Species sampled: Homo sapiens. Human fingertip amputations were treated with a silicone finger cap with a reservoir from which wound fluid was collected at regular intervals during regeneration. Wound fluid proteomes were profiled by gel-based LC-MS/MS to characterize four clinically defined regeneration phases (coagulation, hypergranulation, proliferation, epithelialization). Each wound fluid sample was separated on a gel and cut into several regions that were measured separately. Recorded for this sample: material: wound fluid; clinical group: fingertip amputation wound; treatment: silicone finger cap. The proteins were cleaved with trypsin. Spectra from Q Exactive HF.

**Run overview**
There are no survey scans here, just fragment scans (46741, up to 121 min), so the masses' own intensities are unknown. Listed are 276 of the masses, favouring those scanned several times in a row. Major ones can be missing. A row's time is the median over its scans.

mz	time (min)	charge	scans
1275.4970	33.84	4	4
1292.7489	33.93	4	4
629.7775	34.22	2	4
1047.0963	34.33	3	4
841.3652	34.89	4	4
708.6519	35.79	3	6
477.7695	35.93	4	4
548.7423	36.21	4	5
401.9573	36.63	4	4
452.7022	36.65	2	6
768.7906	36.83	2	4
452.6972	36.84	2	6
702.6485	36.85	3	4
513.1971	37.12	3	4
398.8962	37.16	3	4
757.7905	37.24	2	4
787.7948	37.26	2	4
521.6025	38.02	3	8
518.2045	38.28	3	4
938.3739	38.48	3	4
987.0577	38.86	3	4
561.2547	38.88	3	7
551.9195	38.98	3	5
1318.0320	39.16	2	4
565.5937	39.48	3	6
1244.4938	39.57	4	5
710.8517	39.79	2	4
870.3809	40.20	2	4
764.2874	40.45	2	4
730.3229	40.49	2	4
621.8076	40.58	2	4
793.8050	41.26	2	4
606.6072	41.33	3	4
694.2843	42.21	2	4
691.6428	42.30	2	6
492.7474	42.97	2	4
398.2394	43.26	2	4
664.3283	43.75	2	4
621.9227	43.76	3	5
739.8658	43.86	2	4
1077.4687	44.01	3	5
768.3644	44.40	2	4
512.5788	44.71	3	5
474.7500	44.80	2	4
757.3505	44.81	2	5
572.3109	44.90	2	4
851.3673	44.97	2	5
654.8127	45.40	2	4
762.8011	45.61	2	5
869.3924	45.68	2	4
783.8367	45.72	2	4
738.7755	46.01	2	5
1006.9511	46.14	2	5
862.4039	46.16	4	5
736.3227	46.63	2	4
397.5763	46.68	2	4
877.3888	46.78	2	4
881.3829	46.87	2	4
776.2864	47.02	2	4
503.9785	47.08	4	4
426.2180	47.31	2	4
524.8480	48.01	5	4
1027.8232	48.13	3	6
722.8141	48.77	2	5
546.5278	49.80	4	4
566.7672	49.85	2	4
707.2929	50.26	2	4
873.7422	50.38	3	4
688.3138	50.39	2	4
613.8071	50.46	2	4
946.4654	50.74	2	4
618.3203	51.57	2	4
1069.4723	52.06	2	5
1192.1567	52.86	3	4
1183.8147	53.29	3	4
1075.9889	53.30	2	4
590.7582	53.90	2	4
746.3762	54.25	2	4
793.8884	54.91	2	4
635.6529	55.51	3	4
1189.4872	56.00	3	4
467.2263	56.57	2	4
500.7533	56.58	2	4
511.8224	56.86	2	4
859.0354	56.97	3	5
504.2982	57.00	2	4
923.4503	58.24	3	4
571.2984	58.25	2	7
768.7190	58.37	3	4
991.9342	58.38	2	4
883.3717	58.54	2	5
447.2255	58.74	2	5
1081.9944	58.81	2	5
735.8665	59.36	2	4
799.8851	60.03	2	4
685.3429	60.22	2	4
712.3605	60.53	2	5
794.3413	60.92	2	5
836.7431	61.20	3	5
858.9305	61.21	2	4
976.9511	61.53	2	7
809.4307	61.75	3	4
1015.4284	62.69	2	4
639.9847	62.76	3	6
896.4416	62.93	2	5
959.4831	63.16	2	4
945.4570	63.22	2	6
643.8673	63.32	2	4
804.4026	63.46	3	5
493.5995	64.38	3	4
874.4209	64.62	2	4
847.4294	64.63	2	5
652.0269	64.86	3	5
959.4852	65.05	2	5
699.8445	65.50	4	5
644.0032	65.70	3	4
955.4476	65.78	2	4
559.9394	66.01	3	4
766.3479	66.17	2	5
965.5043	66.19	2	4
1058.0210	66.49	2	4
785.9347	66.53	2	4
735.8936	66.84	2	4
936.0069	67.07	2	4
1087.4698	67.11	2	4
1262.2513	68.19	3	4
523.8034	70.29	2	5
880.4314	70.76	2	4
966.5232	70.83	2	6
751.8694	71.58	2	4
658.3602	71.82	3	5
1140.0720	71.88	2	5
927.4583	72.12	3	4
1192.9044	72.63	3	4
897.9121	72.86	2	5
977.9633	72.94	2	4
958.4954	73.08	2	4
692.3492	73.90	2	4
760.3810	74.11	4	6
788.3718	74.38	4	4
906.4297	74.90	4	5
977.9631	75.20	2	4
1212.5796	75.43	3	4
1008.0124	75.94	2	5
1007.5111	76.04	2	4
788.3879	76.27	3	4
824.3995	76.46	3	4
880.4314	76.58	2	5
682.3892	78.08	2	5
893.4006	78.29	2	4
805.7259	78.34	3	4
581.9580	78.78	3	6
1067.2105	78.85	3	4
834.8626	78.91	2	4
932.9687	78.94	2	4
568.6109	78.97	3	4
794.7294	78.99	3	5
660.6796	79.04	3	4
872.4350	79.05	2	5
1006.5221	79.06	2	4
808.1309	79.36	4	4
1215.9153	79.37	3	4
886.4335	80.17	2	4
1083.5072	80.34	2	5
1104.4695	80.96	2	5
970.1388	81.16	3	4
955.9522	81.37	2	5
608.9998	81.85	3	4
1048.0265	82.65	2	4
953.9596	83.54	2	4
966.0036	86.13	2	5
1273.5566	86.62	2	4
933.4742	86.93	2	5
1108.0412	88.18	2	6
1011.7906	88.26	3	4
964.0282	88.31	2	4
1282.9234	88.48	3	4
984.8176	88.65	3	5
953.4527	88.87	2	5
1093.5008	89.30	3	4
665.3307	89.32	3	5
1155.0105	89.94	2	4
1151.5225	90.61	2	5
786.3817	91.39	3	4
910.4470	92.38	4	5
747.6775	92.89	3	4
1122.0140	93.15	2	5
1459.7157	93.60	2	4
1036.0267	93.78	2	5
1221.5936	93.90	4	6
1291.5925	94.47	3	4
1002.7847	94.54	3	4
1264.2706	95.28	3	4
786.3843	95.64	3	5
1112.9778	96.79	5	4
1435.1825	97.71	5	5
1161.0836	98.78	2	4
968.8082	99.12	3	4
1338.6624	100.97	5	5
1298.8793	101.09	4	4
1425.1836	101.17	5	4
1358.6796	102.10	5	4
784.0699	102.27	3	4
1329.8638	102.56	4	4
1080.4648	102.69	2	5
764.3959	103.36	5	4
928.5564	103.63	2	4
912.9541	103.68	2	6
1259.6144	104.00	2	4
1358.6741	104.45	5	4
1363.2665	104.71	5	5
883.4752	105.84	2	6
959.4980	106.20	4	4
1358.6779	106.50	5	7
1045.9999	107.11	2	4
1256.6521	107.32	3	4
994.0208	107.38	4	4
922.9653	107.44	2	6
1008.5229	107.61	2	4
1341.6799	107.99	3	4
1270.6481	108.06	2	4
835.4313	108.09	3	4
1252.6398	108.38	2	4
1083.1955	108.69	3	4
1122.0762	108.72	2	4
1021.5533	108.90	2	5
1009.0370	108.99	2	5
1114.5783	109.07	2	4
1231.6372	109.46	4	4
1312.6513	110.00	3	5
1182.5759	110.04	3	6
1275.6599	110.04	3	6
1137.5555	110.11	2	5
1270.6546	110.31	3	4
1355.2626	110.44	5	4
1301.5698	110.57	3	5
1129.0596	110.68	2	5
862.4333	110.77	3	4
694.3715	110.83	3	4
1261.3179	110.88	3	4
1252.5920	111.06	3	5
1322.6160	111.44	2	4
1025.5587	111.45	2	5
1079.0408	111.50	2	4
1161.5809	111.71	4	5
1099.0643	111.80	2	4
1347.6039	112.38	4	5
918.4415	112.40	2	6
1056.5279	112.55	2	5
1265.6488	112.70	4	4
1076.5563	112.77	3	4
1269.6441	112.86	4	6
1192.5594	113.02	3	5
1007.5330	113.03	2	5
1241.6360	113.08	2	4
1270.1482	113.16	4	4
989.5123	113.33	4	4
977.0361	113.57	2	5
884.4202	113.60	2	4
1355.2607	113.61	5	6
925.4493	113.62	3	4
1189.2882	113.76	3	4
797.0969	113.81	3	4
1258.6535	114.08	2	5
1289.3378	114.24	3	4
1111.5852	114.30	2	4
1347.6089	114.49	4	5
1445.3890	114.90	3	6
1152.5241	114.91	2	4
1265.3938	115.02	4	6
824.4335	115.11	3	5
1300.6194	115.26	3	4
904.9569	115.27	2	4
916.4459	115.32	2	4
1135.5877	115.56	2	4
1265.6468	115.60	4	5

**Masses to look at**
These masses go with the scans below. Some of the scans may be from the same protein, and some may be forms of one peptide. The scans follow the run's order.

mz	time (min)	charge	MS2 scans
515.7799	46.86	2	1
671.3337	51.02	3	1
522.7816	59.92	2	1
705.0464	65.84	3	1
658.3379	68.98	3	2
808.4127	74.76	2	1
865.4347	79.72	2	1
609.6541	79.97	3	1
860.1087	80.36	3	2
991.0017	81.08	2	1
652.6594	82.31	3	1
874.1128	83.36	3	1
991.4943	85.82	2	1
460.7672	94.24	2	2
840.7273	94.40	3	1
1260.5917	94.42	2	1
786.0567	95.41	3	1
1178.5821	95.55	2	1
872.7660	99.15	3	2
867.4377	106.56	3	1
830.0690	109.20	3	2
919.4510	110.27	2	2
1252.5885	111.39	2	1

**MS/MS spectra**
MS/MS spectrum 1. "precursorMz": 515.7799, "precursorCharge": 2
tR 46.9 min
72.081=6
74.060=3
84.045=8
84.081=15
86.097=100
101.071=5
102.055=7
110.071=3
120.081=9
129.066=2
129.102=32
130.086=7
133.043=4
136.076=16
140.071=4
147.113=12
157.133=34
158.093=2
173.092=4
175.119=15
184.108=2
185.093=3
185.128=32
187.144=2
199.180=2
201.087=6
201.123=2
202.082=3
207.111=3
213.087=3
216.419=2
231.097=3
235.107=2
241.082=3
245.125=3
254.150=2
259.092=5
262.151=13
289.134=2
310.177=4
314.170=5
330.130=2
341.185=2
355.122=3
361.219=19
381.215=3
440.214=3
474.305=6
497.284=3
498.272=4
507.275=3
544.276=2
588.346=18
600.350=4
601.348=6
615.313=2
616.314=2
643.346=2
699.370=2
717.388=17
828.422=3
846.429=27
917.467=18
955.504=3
Interpreted peaks:
ion	m/z
y1	175.119
y2	262.151
y3	361.219
y4	474.305
y5	588.346
y6	717.388
y7	846.429
y8	917.467
b2	185.128
b3	314.170
y1-NH3	158.093
y2-NH3	245.125
y7-H2O	828.422
a2	157.133
int AE-CO	173.092
int AE	201.087
int EE-CO	231.097
int EE-H2O	241.082
int EE	259.092
int AEE	330.130
Imm-V	72.081
Imm-E-H2O	84.045
Imm-L/I	86.097
Imm-E	102.055
Putative IDs:
* IAEENIVSR (99%)
Source protein: Complement C3 (C3, P01024)

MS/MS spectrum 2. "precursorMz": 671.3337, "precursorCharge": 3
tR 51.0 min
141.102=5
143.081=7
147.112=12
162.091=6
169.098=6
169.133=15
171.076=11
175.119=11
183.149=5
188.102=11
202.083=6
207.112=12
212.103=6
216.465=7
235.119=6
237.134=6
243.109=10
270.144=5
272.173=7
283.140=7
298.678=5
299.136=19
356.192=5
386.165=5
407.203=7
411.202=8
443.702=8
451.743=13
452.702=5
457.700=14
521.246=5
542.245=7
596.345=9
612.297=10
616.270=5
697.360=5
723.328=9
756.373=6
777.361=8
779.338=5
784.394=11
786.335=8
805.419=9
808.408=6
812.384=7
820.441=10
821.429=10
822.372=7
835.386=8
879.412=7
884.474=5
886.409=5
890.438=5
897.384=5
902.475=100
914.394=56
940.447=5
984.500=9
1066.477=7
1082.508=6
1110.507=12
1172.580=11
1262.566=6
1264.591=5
Interpreted peaks:
ion	m/z
y1	147.112
y7	805.419
y8	902.475
y8 2+	451.743
b2	171.076
b3	299.136
b4	386.165
b7	786.335
b8	914.394
b8 2+	457.700
b10	1110.507
b12	1264.591
a2	143.081
int PGQ	283.140
Putative IDs:
* (+26.02)-SGQSEDRQPVPGQQMTLK (85%)
* another sequence or form (15%)
Source protein: Complement C3 (C3, P01024)

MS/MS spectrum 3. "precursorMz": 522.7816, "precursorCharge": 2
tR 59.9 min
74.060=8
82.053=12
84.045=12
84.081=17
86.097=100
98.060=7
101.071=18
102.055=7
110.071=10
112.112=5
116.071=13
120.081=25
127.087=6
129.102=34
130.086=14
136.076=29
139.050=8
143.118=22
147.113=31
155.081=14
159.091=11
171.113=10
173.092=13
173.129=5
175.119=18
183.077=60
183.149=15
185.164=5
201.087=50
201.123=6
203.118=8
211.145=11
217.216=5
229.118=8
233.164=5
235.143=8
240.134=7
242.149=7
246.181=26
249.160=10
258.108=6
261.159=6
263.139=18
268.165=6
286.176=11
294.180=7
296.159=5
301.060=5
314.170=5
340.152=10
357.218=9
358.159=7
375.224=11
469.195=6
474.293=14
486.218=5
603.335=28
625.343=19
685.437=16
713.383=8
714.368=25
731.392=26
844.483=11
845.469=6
Interpreted peaks:
ion	m/z
y1	147.113
y2	246.181
y3	375.224
y4	474.293
y5	603.335
y6	731.392
y7	844.483
b2	201.087
b3	314.170
y1-H2O	129.102
y1-NH3	130.086
y6-H2O	713.383
y6-NH3	714.368
b2-H2O	183.077
b3-H2O	296.159
a1	116.071
a2	173.092
a3	286.176
int GL-CO	143.118
int GL	171.113
int EV-CO	201.123
int EV	229.118
int LQ	242.149
int QE	258.108
int EVE-H2O	340.152
int EVE	358.159
int QEVE	486.218
Imm-T	74.060
Imm-E-H2O	84.045
Imm-K-NH3	84.081
Imm-L/I	86.097
Imm-Q	101.071
Imm-E	102.055
Putative IDs:
* (+42.01)-TGLQEVEVK (85%)
* another sequence or form (15%)
Source protein: Complement C3 (C3, P01024)

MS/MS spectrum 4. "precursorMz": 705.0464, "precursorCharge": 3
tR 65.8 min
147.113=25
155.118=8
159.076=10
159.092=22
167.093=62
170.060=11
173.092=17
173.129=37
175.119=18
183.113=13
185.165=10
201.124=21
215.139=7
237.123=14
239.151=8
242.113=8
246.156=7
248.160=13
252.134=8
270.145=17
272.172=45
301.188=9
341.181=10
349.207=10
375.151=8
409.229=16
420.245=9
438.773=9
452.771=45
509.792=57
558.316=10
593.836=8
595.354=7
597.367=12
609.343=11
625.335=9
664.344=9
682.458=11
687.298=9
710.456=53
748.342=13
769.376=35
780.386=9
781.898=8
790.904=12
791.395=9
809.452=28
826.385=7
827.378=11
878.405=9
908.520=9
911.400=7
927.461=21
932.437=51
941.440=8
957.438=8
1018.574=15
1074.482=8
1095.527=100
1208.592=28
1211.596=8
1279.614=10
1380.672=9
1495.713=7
Interpreted peaks:
ion	m/z
y1	147.113
y2	248.160
y3	349.207
y4	420.245
y7	780.386
y8	927.461
b5	597.367
b6	710.456
b7 2+	452.771
b8	1018.574
b8 2+	509.792
b9 2+	558.316
b10 2+	593.836
b13 2+	790.904
b2-NH3	239.151
b13-H2O 2+	781.898
a6	682.458
Putative IDs:
* VRVELLH(+57.02)NPAFC(+57.02)SLATTK (90%)
Source protein: Complement C3 (C3, P01024)

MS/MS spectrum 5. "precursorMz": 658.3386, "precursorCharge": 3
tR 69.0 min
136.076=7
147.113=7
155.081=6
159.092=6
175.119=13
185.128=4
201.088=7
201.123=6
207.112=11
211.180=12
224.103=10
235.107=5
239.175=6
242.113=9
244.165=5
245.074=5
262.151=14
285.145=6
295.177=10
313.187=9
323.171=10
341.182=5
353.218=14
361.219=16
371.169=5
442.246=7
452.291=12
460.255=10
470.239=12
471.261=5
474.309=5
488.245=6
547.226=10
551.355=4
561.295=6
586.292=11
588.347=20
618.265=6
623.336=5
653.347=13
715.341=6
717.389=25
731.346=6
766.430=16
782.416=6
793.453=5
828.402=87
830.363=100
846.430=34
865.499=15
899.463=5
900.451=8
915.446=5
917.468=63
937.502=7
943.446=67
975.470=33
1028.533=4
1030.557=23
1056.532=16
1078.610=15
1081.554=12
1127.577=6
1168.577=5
Relative to scan 1, this peptide measures about 942.45 Da heavier. The peaks in common include scan 1's y1, y2, y3, y5, y6, y7 and y8. Moved by the same mass: scan 1's b2 to 1127.577 (b10 here).
Interpreted peaks:
ion	m/z
y1	175.119
y2	262.151
y3	361.219
y5	588.347
y6	717.389
y7	846.430
y8	917.468
y9	1030.557
b5	586.292
b6	715.341
b7	830.363
b8	943.446
b9	1056.532
b10	1127.577
y8-H2O	899.463
a8	915.446
a9	1028.533
int IA	185.128
int AE	201.088
int DE	245.074
Putative IDs:
* RSNLDEDIIAEENIVSR (99%)
Source protein: Complement C3 (C3, P01024)

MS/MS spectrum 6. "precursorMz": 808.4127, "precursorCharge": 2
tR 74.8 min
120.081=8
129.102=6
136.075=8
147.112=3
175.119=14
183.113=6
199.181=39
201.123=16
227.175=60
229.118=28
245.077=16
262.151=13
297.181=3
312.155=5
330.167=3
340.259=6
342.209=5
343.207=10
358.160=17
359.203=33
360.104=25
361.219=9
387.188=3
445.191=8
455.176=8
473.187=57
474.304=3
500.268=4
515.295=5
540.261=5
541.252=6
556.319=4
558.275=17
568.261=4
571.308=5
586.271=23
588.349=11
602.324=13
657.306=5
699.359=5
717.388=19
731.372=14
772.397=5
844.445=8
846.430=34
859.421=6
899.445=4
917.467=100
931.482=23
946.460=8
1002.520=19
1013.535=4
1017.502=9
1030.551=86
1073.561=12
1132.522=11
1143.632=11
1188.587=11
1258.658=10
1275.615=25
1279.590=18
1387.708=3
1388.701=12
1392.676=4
Relative to scan 5, this peptide measures about 357.18 Da lighter. The peaks in common include scan 5's y1, y2, y3, y5, y6, y7, y8 and y9. Moved by the same mass: scan 5's b6 to 358.160 (b3 here), b7 to 473.187 (b4 here), b8 to 586.271 (b5 here), b9 to 699.359 (b6 here).
Interpreted peaks:
ion	m/z
y1	175.119
y2	262.151
y3	361.219
y4	474.304
y5	588.349
y6	717.388
y7	846.430
y8	917.467
y9	1030.551
y10	1143.632
y11	1258.658
y12	1387.708
b2	229.118
b3	358.160
b4	473.187
b5	586.271
b6	699.359
y3-H2O	343.207
b4-H2O	455.176
b5-H2O	568.261
a2	201.123
a3	330.167
a4	445.191
a5	558.275
int II-CO	199.181
int II	227.175
int DE	245.077
int DED	360.104
Putative IDs:
* LDEDIIAEENIVSR (99%)
Source protein: Complement C3 (C3, P01024)

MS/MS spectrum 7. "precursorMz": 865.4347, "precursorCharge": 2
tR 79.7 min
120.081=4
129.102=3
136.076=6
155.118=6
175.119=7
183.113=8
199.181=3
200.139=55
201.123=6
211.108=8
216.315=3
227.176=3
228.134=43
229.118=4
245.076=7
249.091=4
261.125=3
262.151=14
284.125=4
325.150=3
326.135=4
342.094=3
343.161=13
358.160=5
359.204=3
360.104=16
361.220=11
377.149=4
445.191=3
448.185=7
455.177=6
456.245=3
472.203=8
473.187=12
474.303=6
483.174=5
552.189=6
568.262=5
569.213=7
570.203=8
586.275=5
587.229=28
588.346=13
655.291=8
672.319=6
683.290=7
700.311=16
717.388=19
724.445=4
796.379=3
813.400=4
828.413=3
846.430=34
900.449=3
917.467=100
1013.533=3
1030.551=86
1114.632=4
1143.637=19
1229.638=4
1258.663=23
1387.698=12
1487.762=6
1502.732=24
Relative to scan 6, this peptide measures about 114.04 Da heavier. Recurring here: scan 6's y5, y6, y7, y8, y9, y10, y11 and y12. Moved by the same mass: that scan's b2 to 343.161 (b3 here), b3 to 472.203 (b4 here), b4 to 587.229 (b5 here), b5 to 700.311 (b6 here), b6 to 813.400 (b7 here).
Interpreted peaks:
ion	m/z
y1	175.119
y2	262.151
y3	361.220
y4	474.303
y5	588.346
y6	717.388
y7	846.430
y8	917.467
y9	1030.551
y10	1143.637
y11	1258.663
y12	1387.698
y13	1502.732
b2	228.134
b3	343.161
b4	472.203
b5	587.229
b6	700.311
b7	813.400
y7-H2O	828.413
y8-NH3	900.449
y9-NH3	1013.533
b2-NH3	211.108
b3-H2O	325.150
b3-NH3	326.135
b4-NH3	455.177
b5-NH3	570.203
b6-NH3	683.290
b7-NH3	796.379
a2	200.139
a6	672.319
int II-CO	199.181
int LD-CO	201.123
int II	227.176
int LD	229.118
int DE	245.076
int DED-H2O	342.094
int LDE	358.160
int DED	360.104
int ENIV	456.245
int LDED	473.187
Putative IDs:
* NLDEDIIAEENIVSR (99%)
Source protein: Complement C3 (C3, P01024)

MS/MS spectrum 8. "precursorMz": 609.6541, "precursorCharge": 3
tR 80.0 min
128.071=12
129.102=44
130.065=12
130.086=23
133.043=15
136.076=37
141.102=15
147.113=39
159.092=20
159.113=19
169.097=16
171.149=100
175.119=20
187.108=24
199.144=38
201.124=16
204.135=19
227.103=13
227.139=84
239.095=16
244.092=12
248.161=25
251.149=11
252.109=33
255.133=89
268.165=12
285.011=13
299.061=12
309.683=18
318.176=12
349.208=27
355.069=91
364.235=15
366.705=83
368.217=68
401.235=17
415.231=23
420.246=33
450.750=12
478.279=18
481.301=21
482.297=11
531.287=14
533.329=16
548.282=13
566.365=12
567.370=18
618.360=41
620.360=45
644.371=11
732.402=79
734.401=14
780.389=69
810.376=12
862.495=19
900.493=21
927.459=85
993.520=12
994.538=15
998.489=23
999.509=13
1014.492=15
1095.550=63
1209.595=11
Compared with scan 4, the neutral mass is about 286.18 Da lighter. Shared peaks include scan 4's y1, y2, y3, y4, y7 and y8. Moved by the same mass, divided by the ion's charge: scan 4's b7 2+ to 309.683 (b5 2+ here), b8 to 732.402 (b6 here), b8 2+ to 366.705 (b6 2+ here), b9 2+ to 415.231 (b7 2+ here), b10 2+ to 450.750 (b8 2+ here).
Interpreted peaks:
ion	m/z
y1	147.113
y2	248.161
y3	349.208
y4	420.246
y5	533.329
y6	620.360
y7	780.389
y8	927.459
y9	998.489
y10	1095.550
y10 2+	548.282
y11	1209.595
b2	255.133
b3	368.217
b4	481.301
b5	618.360
b5 2+	309.683
b6	732.402
b6 2+	366.705
b7 2+	415.231
b8	900.493
b8 2+	450.750
y1-H2O	129.102
y1-NH3	130.086
a2	227.139
int PA-CO	141.102
int PA	169.097
int SL	201.124
int LH	251.149
int HN	252.109
int LLH	364.235
int LLHN	478.279
Imm-C(cam)	133.043
Putative IDs:
* (+26.02)-VELLHNPAFC(+57.02)SLATTK (85%)
* another sequence or form (15%)
Source protein: Complement C3 (C3, P01024)

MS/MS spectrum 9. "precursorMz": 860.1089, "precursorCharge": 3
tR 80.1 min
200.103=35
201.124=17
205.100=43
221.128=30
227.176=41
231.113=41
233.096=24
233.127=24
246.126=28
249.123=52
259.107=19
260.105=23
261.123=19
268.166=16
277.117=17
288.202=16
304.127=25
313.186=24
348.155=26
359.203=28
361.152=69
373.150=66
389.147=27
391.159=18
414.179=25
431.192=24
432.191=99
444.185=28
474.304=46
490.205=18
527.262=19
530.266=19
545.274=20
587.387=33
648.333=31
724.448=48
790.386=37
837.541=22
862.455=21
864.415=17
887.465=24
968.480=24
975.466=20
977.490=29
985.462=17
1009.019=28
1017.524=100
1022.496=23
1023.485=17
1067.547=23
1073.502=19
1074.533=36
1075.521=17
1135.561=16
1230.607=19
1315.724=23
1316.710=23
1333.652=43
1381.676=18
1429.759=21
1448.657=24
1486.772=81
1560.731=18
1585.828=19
Interpreted peaks:
ion	m/z
y2	288.202
y4	474.304
y5	587.387
y6	724.448
y7	837.541
y11	1315.724
y12	1429.759
y13	1486.772
y14	1585.828
y16 2+	887.465
y18 2+	1017.524
b2	233.096
b3	361.152
b4	432.191
b5	545.274
y18-NH3 2+	1009.019
y22-NH3 2+	1230.607
b4-H2O	414.179
b5-H2O	527.262
b9-H2O	975.466
b10-H2O	1074.533
b10-NH3	1075.521
b15-H2O	1560.731
a2	205.100
int QA	200.103
int TV	201.124
int PY-CO	233.127
int MQ	260.105
int PY	261.123
int QAL	313.186
int PYS	348.155
int GNSN	373.150
Putative IDs:
* TMQALPYSTVGNSNNYLHLSVLR (99%)
Source protein: Complement C3 (C3, P01024)

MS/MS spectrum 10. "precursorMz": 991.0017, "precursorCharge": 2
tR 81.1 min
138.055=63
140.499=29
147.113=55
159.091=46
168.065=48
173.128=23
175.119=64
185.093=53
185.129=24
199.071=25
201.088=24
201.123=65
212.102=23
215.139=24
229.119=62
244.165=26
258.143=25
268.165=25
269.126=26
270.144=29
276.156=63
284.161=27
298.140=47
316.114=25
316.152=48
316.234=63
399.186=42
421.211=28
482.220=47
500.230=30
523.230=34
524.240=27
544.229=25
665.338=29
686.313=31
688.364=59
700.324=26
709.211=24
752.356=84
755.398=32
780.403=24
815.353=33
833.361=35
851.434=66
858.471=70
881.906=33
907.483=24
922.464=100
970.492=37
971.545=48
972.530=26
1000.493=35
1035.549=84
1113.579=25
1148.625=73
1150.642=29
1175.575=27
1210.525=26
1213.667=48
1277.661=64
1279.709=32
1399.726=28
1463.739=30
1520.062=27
Interpreted peaks:
ion	m/z
y1	147.113
y5	665.338
y6	752.356
y7	851.434
y8	922.464
y9	1035.549
y10	1148.625
y11	1277.661
y12	1463.739
b3	316.152
b7	833.361
b3-H2O	298.140
b4-H2O	399.186
b5-H2O	500.230
b6-H2O	686.313
b7-H2O	815.353
int AVS	258.143
Imm-W	159.091
Putative IDs:
* DSITTWEILAVSMSDK(+57.02)K (55%)
* DSITTWEILAVSM(+57.02)SDKK (10%)
* DSITTWEILAVSMSD(+57.02)KK (10%)
* another sequence or form (25%)
Source protein: Complement C3 (C3, P01024), if the peptide is right

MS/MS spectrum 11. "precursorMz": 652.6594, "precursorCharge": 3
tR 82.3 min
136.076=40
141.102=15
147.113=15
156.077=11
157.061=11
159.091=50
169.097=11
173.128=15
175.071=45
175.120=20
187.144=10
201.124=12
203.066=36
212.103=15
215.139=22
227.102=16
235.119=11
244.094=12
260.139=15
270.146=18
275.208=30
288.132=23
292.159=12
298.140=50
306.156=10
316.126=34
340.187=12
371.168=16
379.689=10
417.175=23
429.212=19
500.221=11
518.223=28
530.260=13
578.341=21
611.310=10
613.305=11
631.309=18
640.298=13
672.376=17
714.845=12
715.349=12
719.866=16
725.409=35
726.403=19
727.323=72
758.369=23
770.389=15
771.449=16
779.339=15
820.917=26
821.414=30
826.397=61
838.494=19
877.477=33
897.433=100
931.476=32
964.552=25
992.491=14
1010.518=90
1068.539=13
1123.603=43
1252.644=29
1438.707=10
Interpreted peaks:
ion	m/z
y1	147.113
y2	275.208
y5	640.298
y6	727.323
y7	826.397
y8	897.433
y9	1010.518
y10	1123.603
y11	1252.644
y12 2+	719.866
y13 2+	770.389
y14 2+	820.917
b2	203.066
b3-H2O	298.140
a2	175.071
int SI-CO	173.128
int IT-CO	187.144
int SI	201.124
int IT	215.139
int TW-CO	260.139
int TW	288.132
int WE	316.126
int TWE	417.175
int WEI	429.212
int TTWE	518.223
int TWEI	530.260
Imm-W	159.091
y14 2+ isotope	821.414
Putative IDs:
* DSITTWEILAVSM(+31.99)SDKK (85%)
* another sequence or form (15%)
Source protein: Complement C3 (C3, P01024)

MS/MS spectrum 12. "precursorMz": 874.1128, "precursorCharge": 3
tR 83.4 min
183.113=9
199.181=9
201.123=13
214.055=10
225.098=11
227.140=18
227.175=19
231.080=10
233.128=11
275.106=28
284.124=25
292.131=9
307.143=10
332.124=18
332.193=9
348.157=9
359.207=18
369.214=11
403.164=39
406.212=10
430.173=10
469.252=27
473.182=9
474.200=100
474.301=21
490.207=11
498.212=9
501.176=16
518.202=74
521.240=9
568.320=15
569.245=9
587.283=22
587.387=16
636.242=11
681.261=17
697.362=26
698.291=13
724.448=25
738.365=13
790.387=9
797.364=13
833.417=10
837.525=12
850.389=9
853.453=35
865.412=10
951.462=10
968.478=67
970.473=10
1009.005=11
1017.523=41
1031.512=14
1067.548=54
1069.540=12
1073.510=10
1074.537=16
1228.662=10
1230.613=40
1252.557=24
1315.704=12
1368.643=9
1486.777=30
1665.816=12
Against scan 9, the neutral mass is about 42.01 Da heavier. Recurring here: that scan's y4, y5, y6, y7, y11, y13 and y18 2+. Moved by the same mass: scan 9's b2 to 275.106, b3 to 403.164, b4 to 474.200, b5 to 587.283.
Interpreted peaks:
ion	m/z
y4	474.301
y5	587.387
y6	724.448
y7	837.525
y10	1228.662
y11	1315.704
y13	1486.777
y18 2+	1017.523
b2	275.106
b3	403.164
b4	474.200
b5	587.283
y18-NH3 2+	1009.005
int PYS	348.157
Putative IDs:
* (+26.02)-TM(+15.99)QALPYSTVGNSNNYLHLSVLR (90%)
Source protein: Complement C3 (C3, P01024)

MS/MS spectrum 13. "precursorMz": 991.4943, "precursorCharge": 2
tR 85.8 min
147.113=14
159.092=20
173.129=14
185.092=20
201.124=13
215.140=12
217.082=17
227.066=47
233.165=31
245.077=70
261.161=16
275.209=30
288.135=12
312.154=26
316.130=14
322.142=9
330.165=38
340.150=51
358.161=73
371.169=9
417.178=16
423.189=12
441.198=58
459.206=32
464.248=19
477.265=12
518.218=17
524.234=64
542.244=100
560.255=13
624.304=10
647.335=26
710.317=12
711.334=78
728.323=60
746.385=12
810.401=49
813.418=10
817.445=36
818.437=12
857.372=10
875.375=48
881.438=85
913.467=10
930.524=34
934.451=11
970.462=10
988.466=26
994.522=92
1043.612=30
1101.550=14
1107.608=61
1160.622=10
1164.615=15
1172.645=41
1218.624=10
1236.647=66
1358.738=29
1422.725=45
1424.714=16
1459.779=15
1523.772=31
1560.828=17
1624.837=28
Interpreted peaks:
ion	m/z
y1	147.113
y2	275.209
y4	477.265
y5	624.304
y6	711.334
y7	810.401
y8	881.438
y9	994.522
y10	1107.608
y11	1236.647
y12	1422.725
y13	1523.772
y14	1624.837
b2	245.077
b3	358.161
b4	459.206
b5	560.255
b7	875.375
b8	988.466
b9	1101.550
y6-CH4SO	647.335
y8-CH4SO	817.445
y9-CH4SO	930.524
y10-CH4SO	1043.612
y11-CH4SO	1172.645
y11-H2O	1218.624
y12-CH4SO	1358.738
y13-CH4SO	1459.779
y14-CH4SO	1560.828
b2-H2O	227.066
b3-H2O	340.150
b4-H2O	441.198
b5-H2O	542.244
b6-H2O	728.323
b7-H2O	857.372
b8-H2O	970.462
a2	217.082
a3	330.165
int SI-CO	173.129
int SI	201.124
int IT	215.140
int TW	288.135
int WE	316.130
int TWE	417.178
Imm-W	159.092
Putative IDs:
* (+42.01)-DSITTWEILAVSM(+15.99)SDKK (90%)
Source protein: Complement C3 (C3, P01024)

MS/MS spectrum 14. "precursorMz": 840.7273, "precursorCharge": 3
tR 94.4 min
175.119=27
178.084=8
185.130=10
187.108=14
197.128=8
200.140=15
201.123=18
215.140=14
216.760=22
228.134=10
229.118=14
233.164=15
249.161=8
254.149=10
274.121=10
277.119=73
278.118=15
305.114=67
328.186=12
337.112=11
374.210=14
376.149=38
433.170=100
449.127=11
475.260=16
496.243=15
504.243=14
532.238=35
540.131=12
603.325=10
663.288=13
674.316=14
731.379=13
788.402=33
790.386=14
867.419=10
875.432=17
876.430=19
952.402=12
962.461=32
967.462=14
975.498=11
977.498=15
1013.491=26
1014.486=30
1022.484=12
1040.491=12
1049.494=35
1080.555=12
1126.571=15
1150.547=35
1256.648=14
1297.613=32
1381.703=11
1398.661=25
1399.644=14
Interpreted peaks:
ion	m/z
y1	175.119
y3	374.210
y4	475.260
y5	603.325
y6	731.379
y7	788.402
y8	875.432
y9	962.461
y10	1049.494
y11	1150.547
y12	1297.613
y13	1398.661
b2	305.114
b3	376.149
b4	433.170
b5	532.238
b9	952.402
a2	277.119
a5	504.243
int LT-H2O	197.128
int LT	215.140
int AGV	228.134
Putative IDs:
* (+26.02)-DYAGVFSDAGLTFTSSSGQQTAQR (90%)
Source protein: Complement C3 (C3, P01024)

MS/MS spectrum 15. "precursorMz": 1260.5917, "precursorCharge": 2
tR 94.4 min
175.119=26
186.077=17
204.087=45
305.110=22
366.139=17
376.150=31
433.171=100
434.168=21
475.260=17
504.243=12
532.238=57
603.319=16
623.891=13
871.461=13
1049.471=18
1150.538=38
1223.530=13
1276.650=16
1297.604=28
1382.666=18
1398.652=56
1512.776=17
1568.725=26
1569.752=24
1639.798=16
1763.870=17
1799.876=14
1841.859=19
The same neutral mass as scan 14, at another charge and at about the same time. Recurring here: scan 14's b4, b5, y1, y4, y5, y11, y12 and y13.
Interpreted peaks:
ion	m/z
y1	175.119
y4	475.260
y5	603.319
y11	1150.538
y12	1297.604
y13	1398.652
y16	1639.798
y18	1841.859
b2	305.110
b3	376.150
b4	433.171
b5	532.238
a5	504.243
Putative IDs:
* (+26.02)-DYAGVFSDAGLTFTSSSGQQTAQR (90%)
Source protein: Complement C3 (C3, P01024)

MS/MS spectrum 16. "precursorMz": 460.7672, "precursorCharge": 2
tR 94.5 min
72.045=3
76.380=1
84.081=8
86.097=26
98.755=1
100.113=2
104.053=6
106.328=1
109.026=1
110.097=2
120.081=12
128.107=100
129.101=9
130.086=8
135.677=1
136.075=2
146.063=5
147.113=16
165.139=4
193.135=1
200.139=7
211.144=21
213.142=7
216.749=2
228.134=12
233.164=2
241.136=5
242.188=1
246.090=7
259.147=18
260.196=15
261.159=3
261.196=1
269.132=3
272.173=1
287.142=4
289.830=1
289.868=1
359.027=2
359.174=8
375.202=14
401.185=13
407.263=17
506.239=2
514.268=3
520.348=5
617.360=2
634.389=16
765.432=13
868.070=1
Interpreted peaks:
ion	m/z
y1	147.113
y2	260.196
y3	407.263
y4	520.348
y5	634.389
y6	765.432
b2	287.142
b3	401.185
b4	514.268
y1-H2O	129.101
y1-NH3	130.086
y5-NH3	617.360
b2-H2O	269.132
a1	128.107
a2	259.147
int NI-CO	200.139
int NI	228.134
int IF-CO	233.164
int MN	246.090
int IF	261.159
int MNI	359.174
int NIF	375.202
int MNIF	506.239
Imm-K-NH3	84.081
Imm-L/I	86.097
Imm-M	104.053
Imm-F	120.081
Putative IDs:
* (+42.01)-LMNIFLK (90%)
Source protein: Complement C3 (C3, P01024)

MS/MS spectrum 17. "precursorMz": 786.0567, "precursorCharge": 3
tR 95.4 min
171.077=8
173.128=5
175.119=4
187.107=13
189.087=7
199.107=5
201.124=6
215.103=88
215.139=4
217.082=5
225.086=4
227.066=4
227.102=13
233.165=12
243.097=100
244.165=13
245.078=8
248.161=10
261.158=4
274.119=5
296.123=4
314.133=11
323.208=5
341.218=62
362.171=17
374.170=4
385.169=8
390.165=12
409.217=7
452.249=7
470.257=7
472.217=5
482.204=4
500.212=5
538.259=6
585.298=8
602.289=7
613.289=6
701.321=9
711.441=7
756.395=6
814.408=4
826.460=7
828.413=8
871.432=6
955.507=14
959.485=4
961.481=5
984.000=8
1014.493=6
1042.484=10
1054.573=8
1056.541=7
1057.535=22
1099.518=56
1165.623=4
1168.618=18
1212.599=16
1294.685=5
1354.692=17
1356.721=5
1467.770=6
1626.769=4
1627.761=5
Interpreted peaks:
ion	m/z
y2	244.165
y3	341.218
y4	470.257
y6	711.441
y7	826.460
y8	955.507
y9	1054.573
y10	1168.618
y11	1354.692
y12	1467.770
y16 2+	984.000
y17 2+	1057.535
b2	243.097
b3	390.165
y3-H2O	323.208
y4-H2O	452.249
b2-H2O	225.086
a2	215.103
a3	362.171
int ES-CO	189.087
int PE-CO	199.107
int ES	217.082
int ED-H2O	227.066
int PE	227.102
int ED	245.078
int SW	274.119
int PES-H2O	296.123
int PES	314.133
int EFP	374.170
int PESW	500.212
Putative IDs:
* (+26.02)-SEFPESWLWNVEDLKEPPK (85%)
* another sequence or form (15%)
Source protein: Complement C3 (C3, P01024)

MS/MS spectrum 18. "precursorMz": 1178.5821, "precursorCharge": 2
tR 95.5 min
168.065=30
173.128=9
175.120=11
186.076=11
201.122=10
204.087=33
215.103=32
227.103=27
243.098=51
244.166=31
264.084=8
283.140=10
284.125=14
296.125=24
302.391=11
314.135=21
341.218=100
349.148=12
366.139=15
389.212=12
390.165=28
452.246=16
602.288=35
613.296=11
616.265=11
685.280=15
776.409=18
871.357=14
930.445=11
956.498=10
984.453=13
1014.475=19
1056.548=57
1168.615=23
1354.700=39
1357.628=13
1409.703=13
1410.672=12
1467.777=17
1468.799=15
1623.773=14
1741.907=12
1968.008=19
Interpreted peaks:
ion	m/z
y2	244.166
y3	341.218
y10	1168.615
y11	1354.700
y12	1467.777
b2	243.098
b3	390.165
b5	616.265
y4-H2O	452.246
b6-H2O	685.280
b7-H2O	871.357
b8-H2O	984.453
a2	215.103
int PE	227.103
int PES-H2O	296.125
int PES	314.135
int PESWL	613.296
Putative IDs:
* (+26.02)-SEFPESWLWNVEDLKEPPK (25%)
* another sequence or form (75%)
Source protein: Complement C3 (C3, P01024), if the peptide is right

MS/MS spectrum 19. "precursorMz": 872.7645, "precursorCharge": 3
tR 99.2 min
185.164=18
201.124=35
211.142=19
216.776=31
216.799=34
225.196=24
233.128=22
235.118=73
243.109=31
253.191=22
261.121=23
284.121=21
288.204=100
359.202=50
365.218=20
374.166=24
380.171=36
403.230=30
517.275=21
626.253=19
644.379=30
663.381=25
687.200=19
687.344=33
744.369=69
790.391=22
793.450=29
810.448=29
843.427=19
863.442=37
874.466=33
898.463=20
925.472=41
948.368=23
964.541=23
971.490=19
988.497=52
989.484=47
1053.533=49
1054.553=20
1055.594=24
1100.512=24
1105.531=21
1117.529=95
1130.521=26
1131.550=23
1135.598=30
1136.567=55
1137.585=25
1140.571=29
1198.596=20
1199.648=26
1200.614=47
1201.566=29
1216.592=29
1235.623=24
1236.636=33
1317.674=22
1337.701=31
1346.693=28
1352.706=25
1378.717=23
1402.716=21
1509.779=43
Interpreted peaks:
ion	m/z
y2	288.204
y3	403.230
y5	663.381
y6	810.448
y7	925.472
y8	1053.533
b7	744.369
b9	988.497
b10	1117.529
b11	1216.592
y9-CH4SO	1136.567
b10-NH3	1100.512
b11-H2O	1198.596
int ADP	284.121
Putative IDs:
* KGIC(+57.02)VADPFEVTVM(+15.99)QDFFIDLR (99%)
Source protein: Complement C3 (C3, P01024)

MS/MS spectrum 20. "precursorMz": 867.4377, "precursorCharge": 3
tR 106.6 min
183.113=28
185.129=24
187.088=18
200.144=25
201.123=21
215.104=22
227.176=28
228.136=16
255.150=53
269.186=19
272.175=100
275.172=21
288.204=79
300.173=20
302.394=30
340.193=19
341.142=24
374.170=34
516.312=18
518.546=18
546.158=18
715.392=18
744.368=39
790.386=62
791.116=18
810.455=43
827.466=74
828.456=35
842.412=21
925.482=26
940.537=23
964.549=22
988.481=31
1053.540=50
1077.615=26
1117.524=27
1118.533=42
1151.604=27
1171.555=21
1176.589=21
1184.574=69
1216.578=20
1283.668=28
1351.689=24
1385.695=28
Relative to scan 19, the neutral mass is about 15.98 Da lighter. The peaks in common include scan 19's b7, b9, b10, y2, y6, y7 and y8.
Interpreted peaks:
ion	m/z
y2	288.204
y4	516.312
y6	810.455
y7	925.482
y8	1053.540
y9	1184.574
y10	1283.668
b7	744.368
b9	988.481
b10	1117.524
int PFE	374.170
Putative IDs:
* KGIC(+57.02)VADPFEVTVMQDFFIDLR (90%)
Source protein: Complement C3 (C3, P01024)

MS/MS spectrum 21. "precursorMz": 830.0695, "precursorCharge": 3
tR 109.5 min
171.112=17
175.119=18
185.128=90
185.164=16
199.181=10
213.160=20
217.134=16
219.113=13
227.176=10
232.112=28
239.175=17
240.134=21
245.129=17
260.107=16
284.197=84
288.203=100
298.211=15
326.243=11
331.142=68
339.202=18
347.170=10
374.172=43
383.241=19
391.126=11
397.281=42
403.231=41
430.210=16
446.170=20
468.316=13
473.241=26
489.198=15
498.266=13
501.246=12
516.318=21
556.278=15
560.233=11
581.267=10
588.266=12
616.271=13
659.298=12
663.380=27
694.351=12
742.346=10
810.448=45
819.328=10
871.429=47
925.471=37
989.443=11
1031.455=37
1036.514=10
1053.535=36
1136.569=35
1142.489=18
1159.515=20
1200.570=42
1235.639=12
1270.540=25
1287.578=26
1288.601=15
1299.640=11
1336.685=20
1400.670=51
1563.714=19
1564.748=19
Relative to scan 19, the neutral mass is about 128.09 Da lighter. The peaks in common include scan 19's y2, y3, y5, y6, y7 and y8. Shifted by that mass: that scan's b7 to 616.271 (b6 here), b10 to 989.443 (b9 here).
Interpreted peaks:
ion	m/z
y1	175.119
y2	288.203
y3	403.231
y4	516.318
y5	663.380
y6	810.448
y7	925.471
y8	1053.535
y9	1200.570
y10	1299.640
y11	1400.670
b2	171.112
b3	331.142
b4	430.210
b5	501.246
b6	616.271
b9	989.443
b12	1288.601
b14	1563.714
y8-NH3	1036.514
y9-CH4SO	1136.569
y10-CH4SO	1235.639
y11-CH4SO	1336.685
int PFE	374.172
int M(+15.99)QD	391.126
int C(+57.02)VAD	446.170
int PFEV	473.241
int DPFE	489.198
Putative IDs:
* GIC(+57.02)VADPFEVTVM(+15.99)QDFFIDLR (99%)
Source protein: Complement C3 (C3, P01024)

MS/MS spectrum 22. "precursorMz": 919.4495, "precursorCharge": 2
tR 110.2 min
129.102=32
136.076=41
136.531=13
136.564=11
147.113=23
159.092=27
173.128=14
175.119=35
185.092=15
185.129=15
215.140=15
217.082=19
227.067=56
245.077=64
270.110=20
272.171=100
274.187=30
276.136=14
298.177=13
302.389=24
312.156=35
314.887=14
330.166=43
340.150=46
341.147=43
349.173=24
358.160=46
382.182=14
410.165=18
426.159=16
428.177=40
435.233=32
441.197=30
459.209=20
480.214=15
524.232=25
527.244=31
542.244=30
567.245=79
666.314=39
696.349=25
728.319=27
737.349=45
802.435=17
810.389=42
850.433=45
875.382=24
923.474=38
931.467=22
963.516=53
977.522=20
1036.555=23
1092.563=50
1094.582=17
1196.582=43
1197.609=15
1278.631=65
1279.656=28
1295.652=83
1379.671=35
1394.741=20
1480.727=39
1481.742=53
Compared with scan 13, the neutral mass is about 144.09 Da lighter. Shared peaks include that scan's b2, b3, b4, b7 and y1. Shifted by that mass: scan 13's y5 to 480.214 (y4 here), y6 to 567.245 (y5 here), y7 to 666.314 (y6 here), y8 to 737.349 (y7 here), y9 to 850.433 (y8 here).
Interpreted peaks:
ion	m/z
y1	147.113
y3	349.173
y4	480.214
y5	567.245
y6	666.314
y7	737.349
y8	850.433
y9	963.516
y10	1092.563
y11	1278.631
y12	1379.671
y13	1480.727
b2	245.077
b3	358.160
b4	459.209
b7	875.382
y1-H2O	129.102
b2-H2O	227.067
b3-H2O	340.150
b4-H2O	441.197
b5-H2O	542.244
b6-H2O	728.319
a2	217.082
a3	330.166
int LA	185.129
int IT	215.140
Imm-W	159.092
y13 isotope	1481.742
Putative IDs:
* (+42.01)-DSITTWEILAVSMSDK (85%)
* another sequence or form (15%)
Source protein: Complement C3 (C3, P01024)

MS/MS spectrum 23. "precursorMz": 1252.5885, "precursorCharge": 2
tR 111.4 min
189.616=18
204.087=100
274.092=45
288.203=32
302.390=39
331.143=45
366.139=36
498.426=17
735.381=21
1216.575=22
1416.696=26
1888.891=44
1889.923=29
Interpreted peaks:
ion	m/z
y2	288.203
y9	1216.575
y11	1416.696
y15	1888.891
b3	331.143
Putative IDs:
* GIC(+57.02)VADPFEVTVM(+31.99)QDFFIDLR (35%)
* another sequence or form (65%)
Source protein: Complement C3 (C3, P01024), if the peptide is right

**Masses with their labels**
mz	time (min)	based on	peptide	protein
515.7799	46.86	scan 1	IAEENIVSR	C3
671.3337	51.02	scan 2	(+26.02)-SGQSEDRQPVPGQQMTLK	C3
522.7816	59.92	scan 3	(+42.01)-TGLQEVEVK	C3
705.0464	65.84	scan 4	VRVELLH(+57.02)NPAFC(+57.02)SLATTK	C3
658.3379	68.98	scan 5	RSNLDEDIIAEENIVSR	C3
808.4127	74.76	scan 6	LDEDIIAEENIVSR	C3
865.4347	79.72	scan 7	NLDEDIIAEENIVSR	C3
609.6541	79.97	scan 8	(+26.02)-VELLHNPAFC(+57.02)SLATTK	C3
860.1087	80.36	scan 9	TMQALPYSTVGNSNNYLHLSVLR	C3
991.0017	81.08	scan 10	DSITTWEILAVSMSDK(+57.02)K (uncertain)	C3, if the peptide is right
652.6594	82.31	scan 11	DSITTWEILAVSM(+31.99)SDKK	C3
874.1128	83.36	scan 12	(+26.02)-TM(+15.99)QALPYSTVGNSNNYLHLSVLR	C3
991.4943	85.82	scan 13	(+42.01)-DSITTWEILAVSM(+15.99)SDKK	C3
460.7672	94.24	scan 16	(+42.01)-LMNIFLK	C3
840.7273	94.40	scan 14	(+26.02)-DYAGVFSDAGLTFTSSSGQQTAQR	C3
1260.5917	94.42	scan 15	(+26.02)-DYAGVFSDAGLTFTSSSGQQTAQR	C3
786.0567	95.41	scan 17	(+26.02)-SEFPESWLWNVEDLKEPPK	C3
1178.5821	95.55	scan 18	(+26.02)-SEFPESWLWNVEDLKEPPK (only a guess)	C3, if the peptide is right
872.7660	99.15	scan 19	KGIC(+57.02)VADPFEVTVM(+15.99)QDFFIDLR	C3
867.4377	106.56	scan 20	KGIC(+57.02)VADPFEVTVMQDFFIDLR	C3
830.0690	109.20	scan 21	GIC(+57.02)VADPFEVTVM(+15.99)QDFFIDLR	C3
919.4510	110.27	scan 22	(+42.01)-DSITTWEILAVSMSDK	C3
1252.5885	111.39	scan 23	GIC(+57.02)VADPFEVTVM(+31.99)QDFFIDLR (only a guess)	C3, if the peptide is right

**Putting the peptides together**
- Scans 1, 2, 3, 4, 5, 6, 7, 8, 9, 11, 12, 13, 14, 15, 16, 17, 19, 20, 21 and 22: 16 peptides of Complement C3 (C3, P01024). These scans cover residues 440-462, 567-584, 634-657, 748-783, 790-834, 862-879 and 905-913 of its 1663 residues. Scans 10, 18 and 23 may belong here too.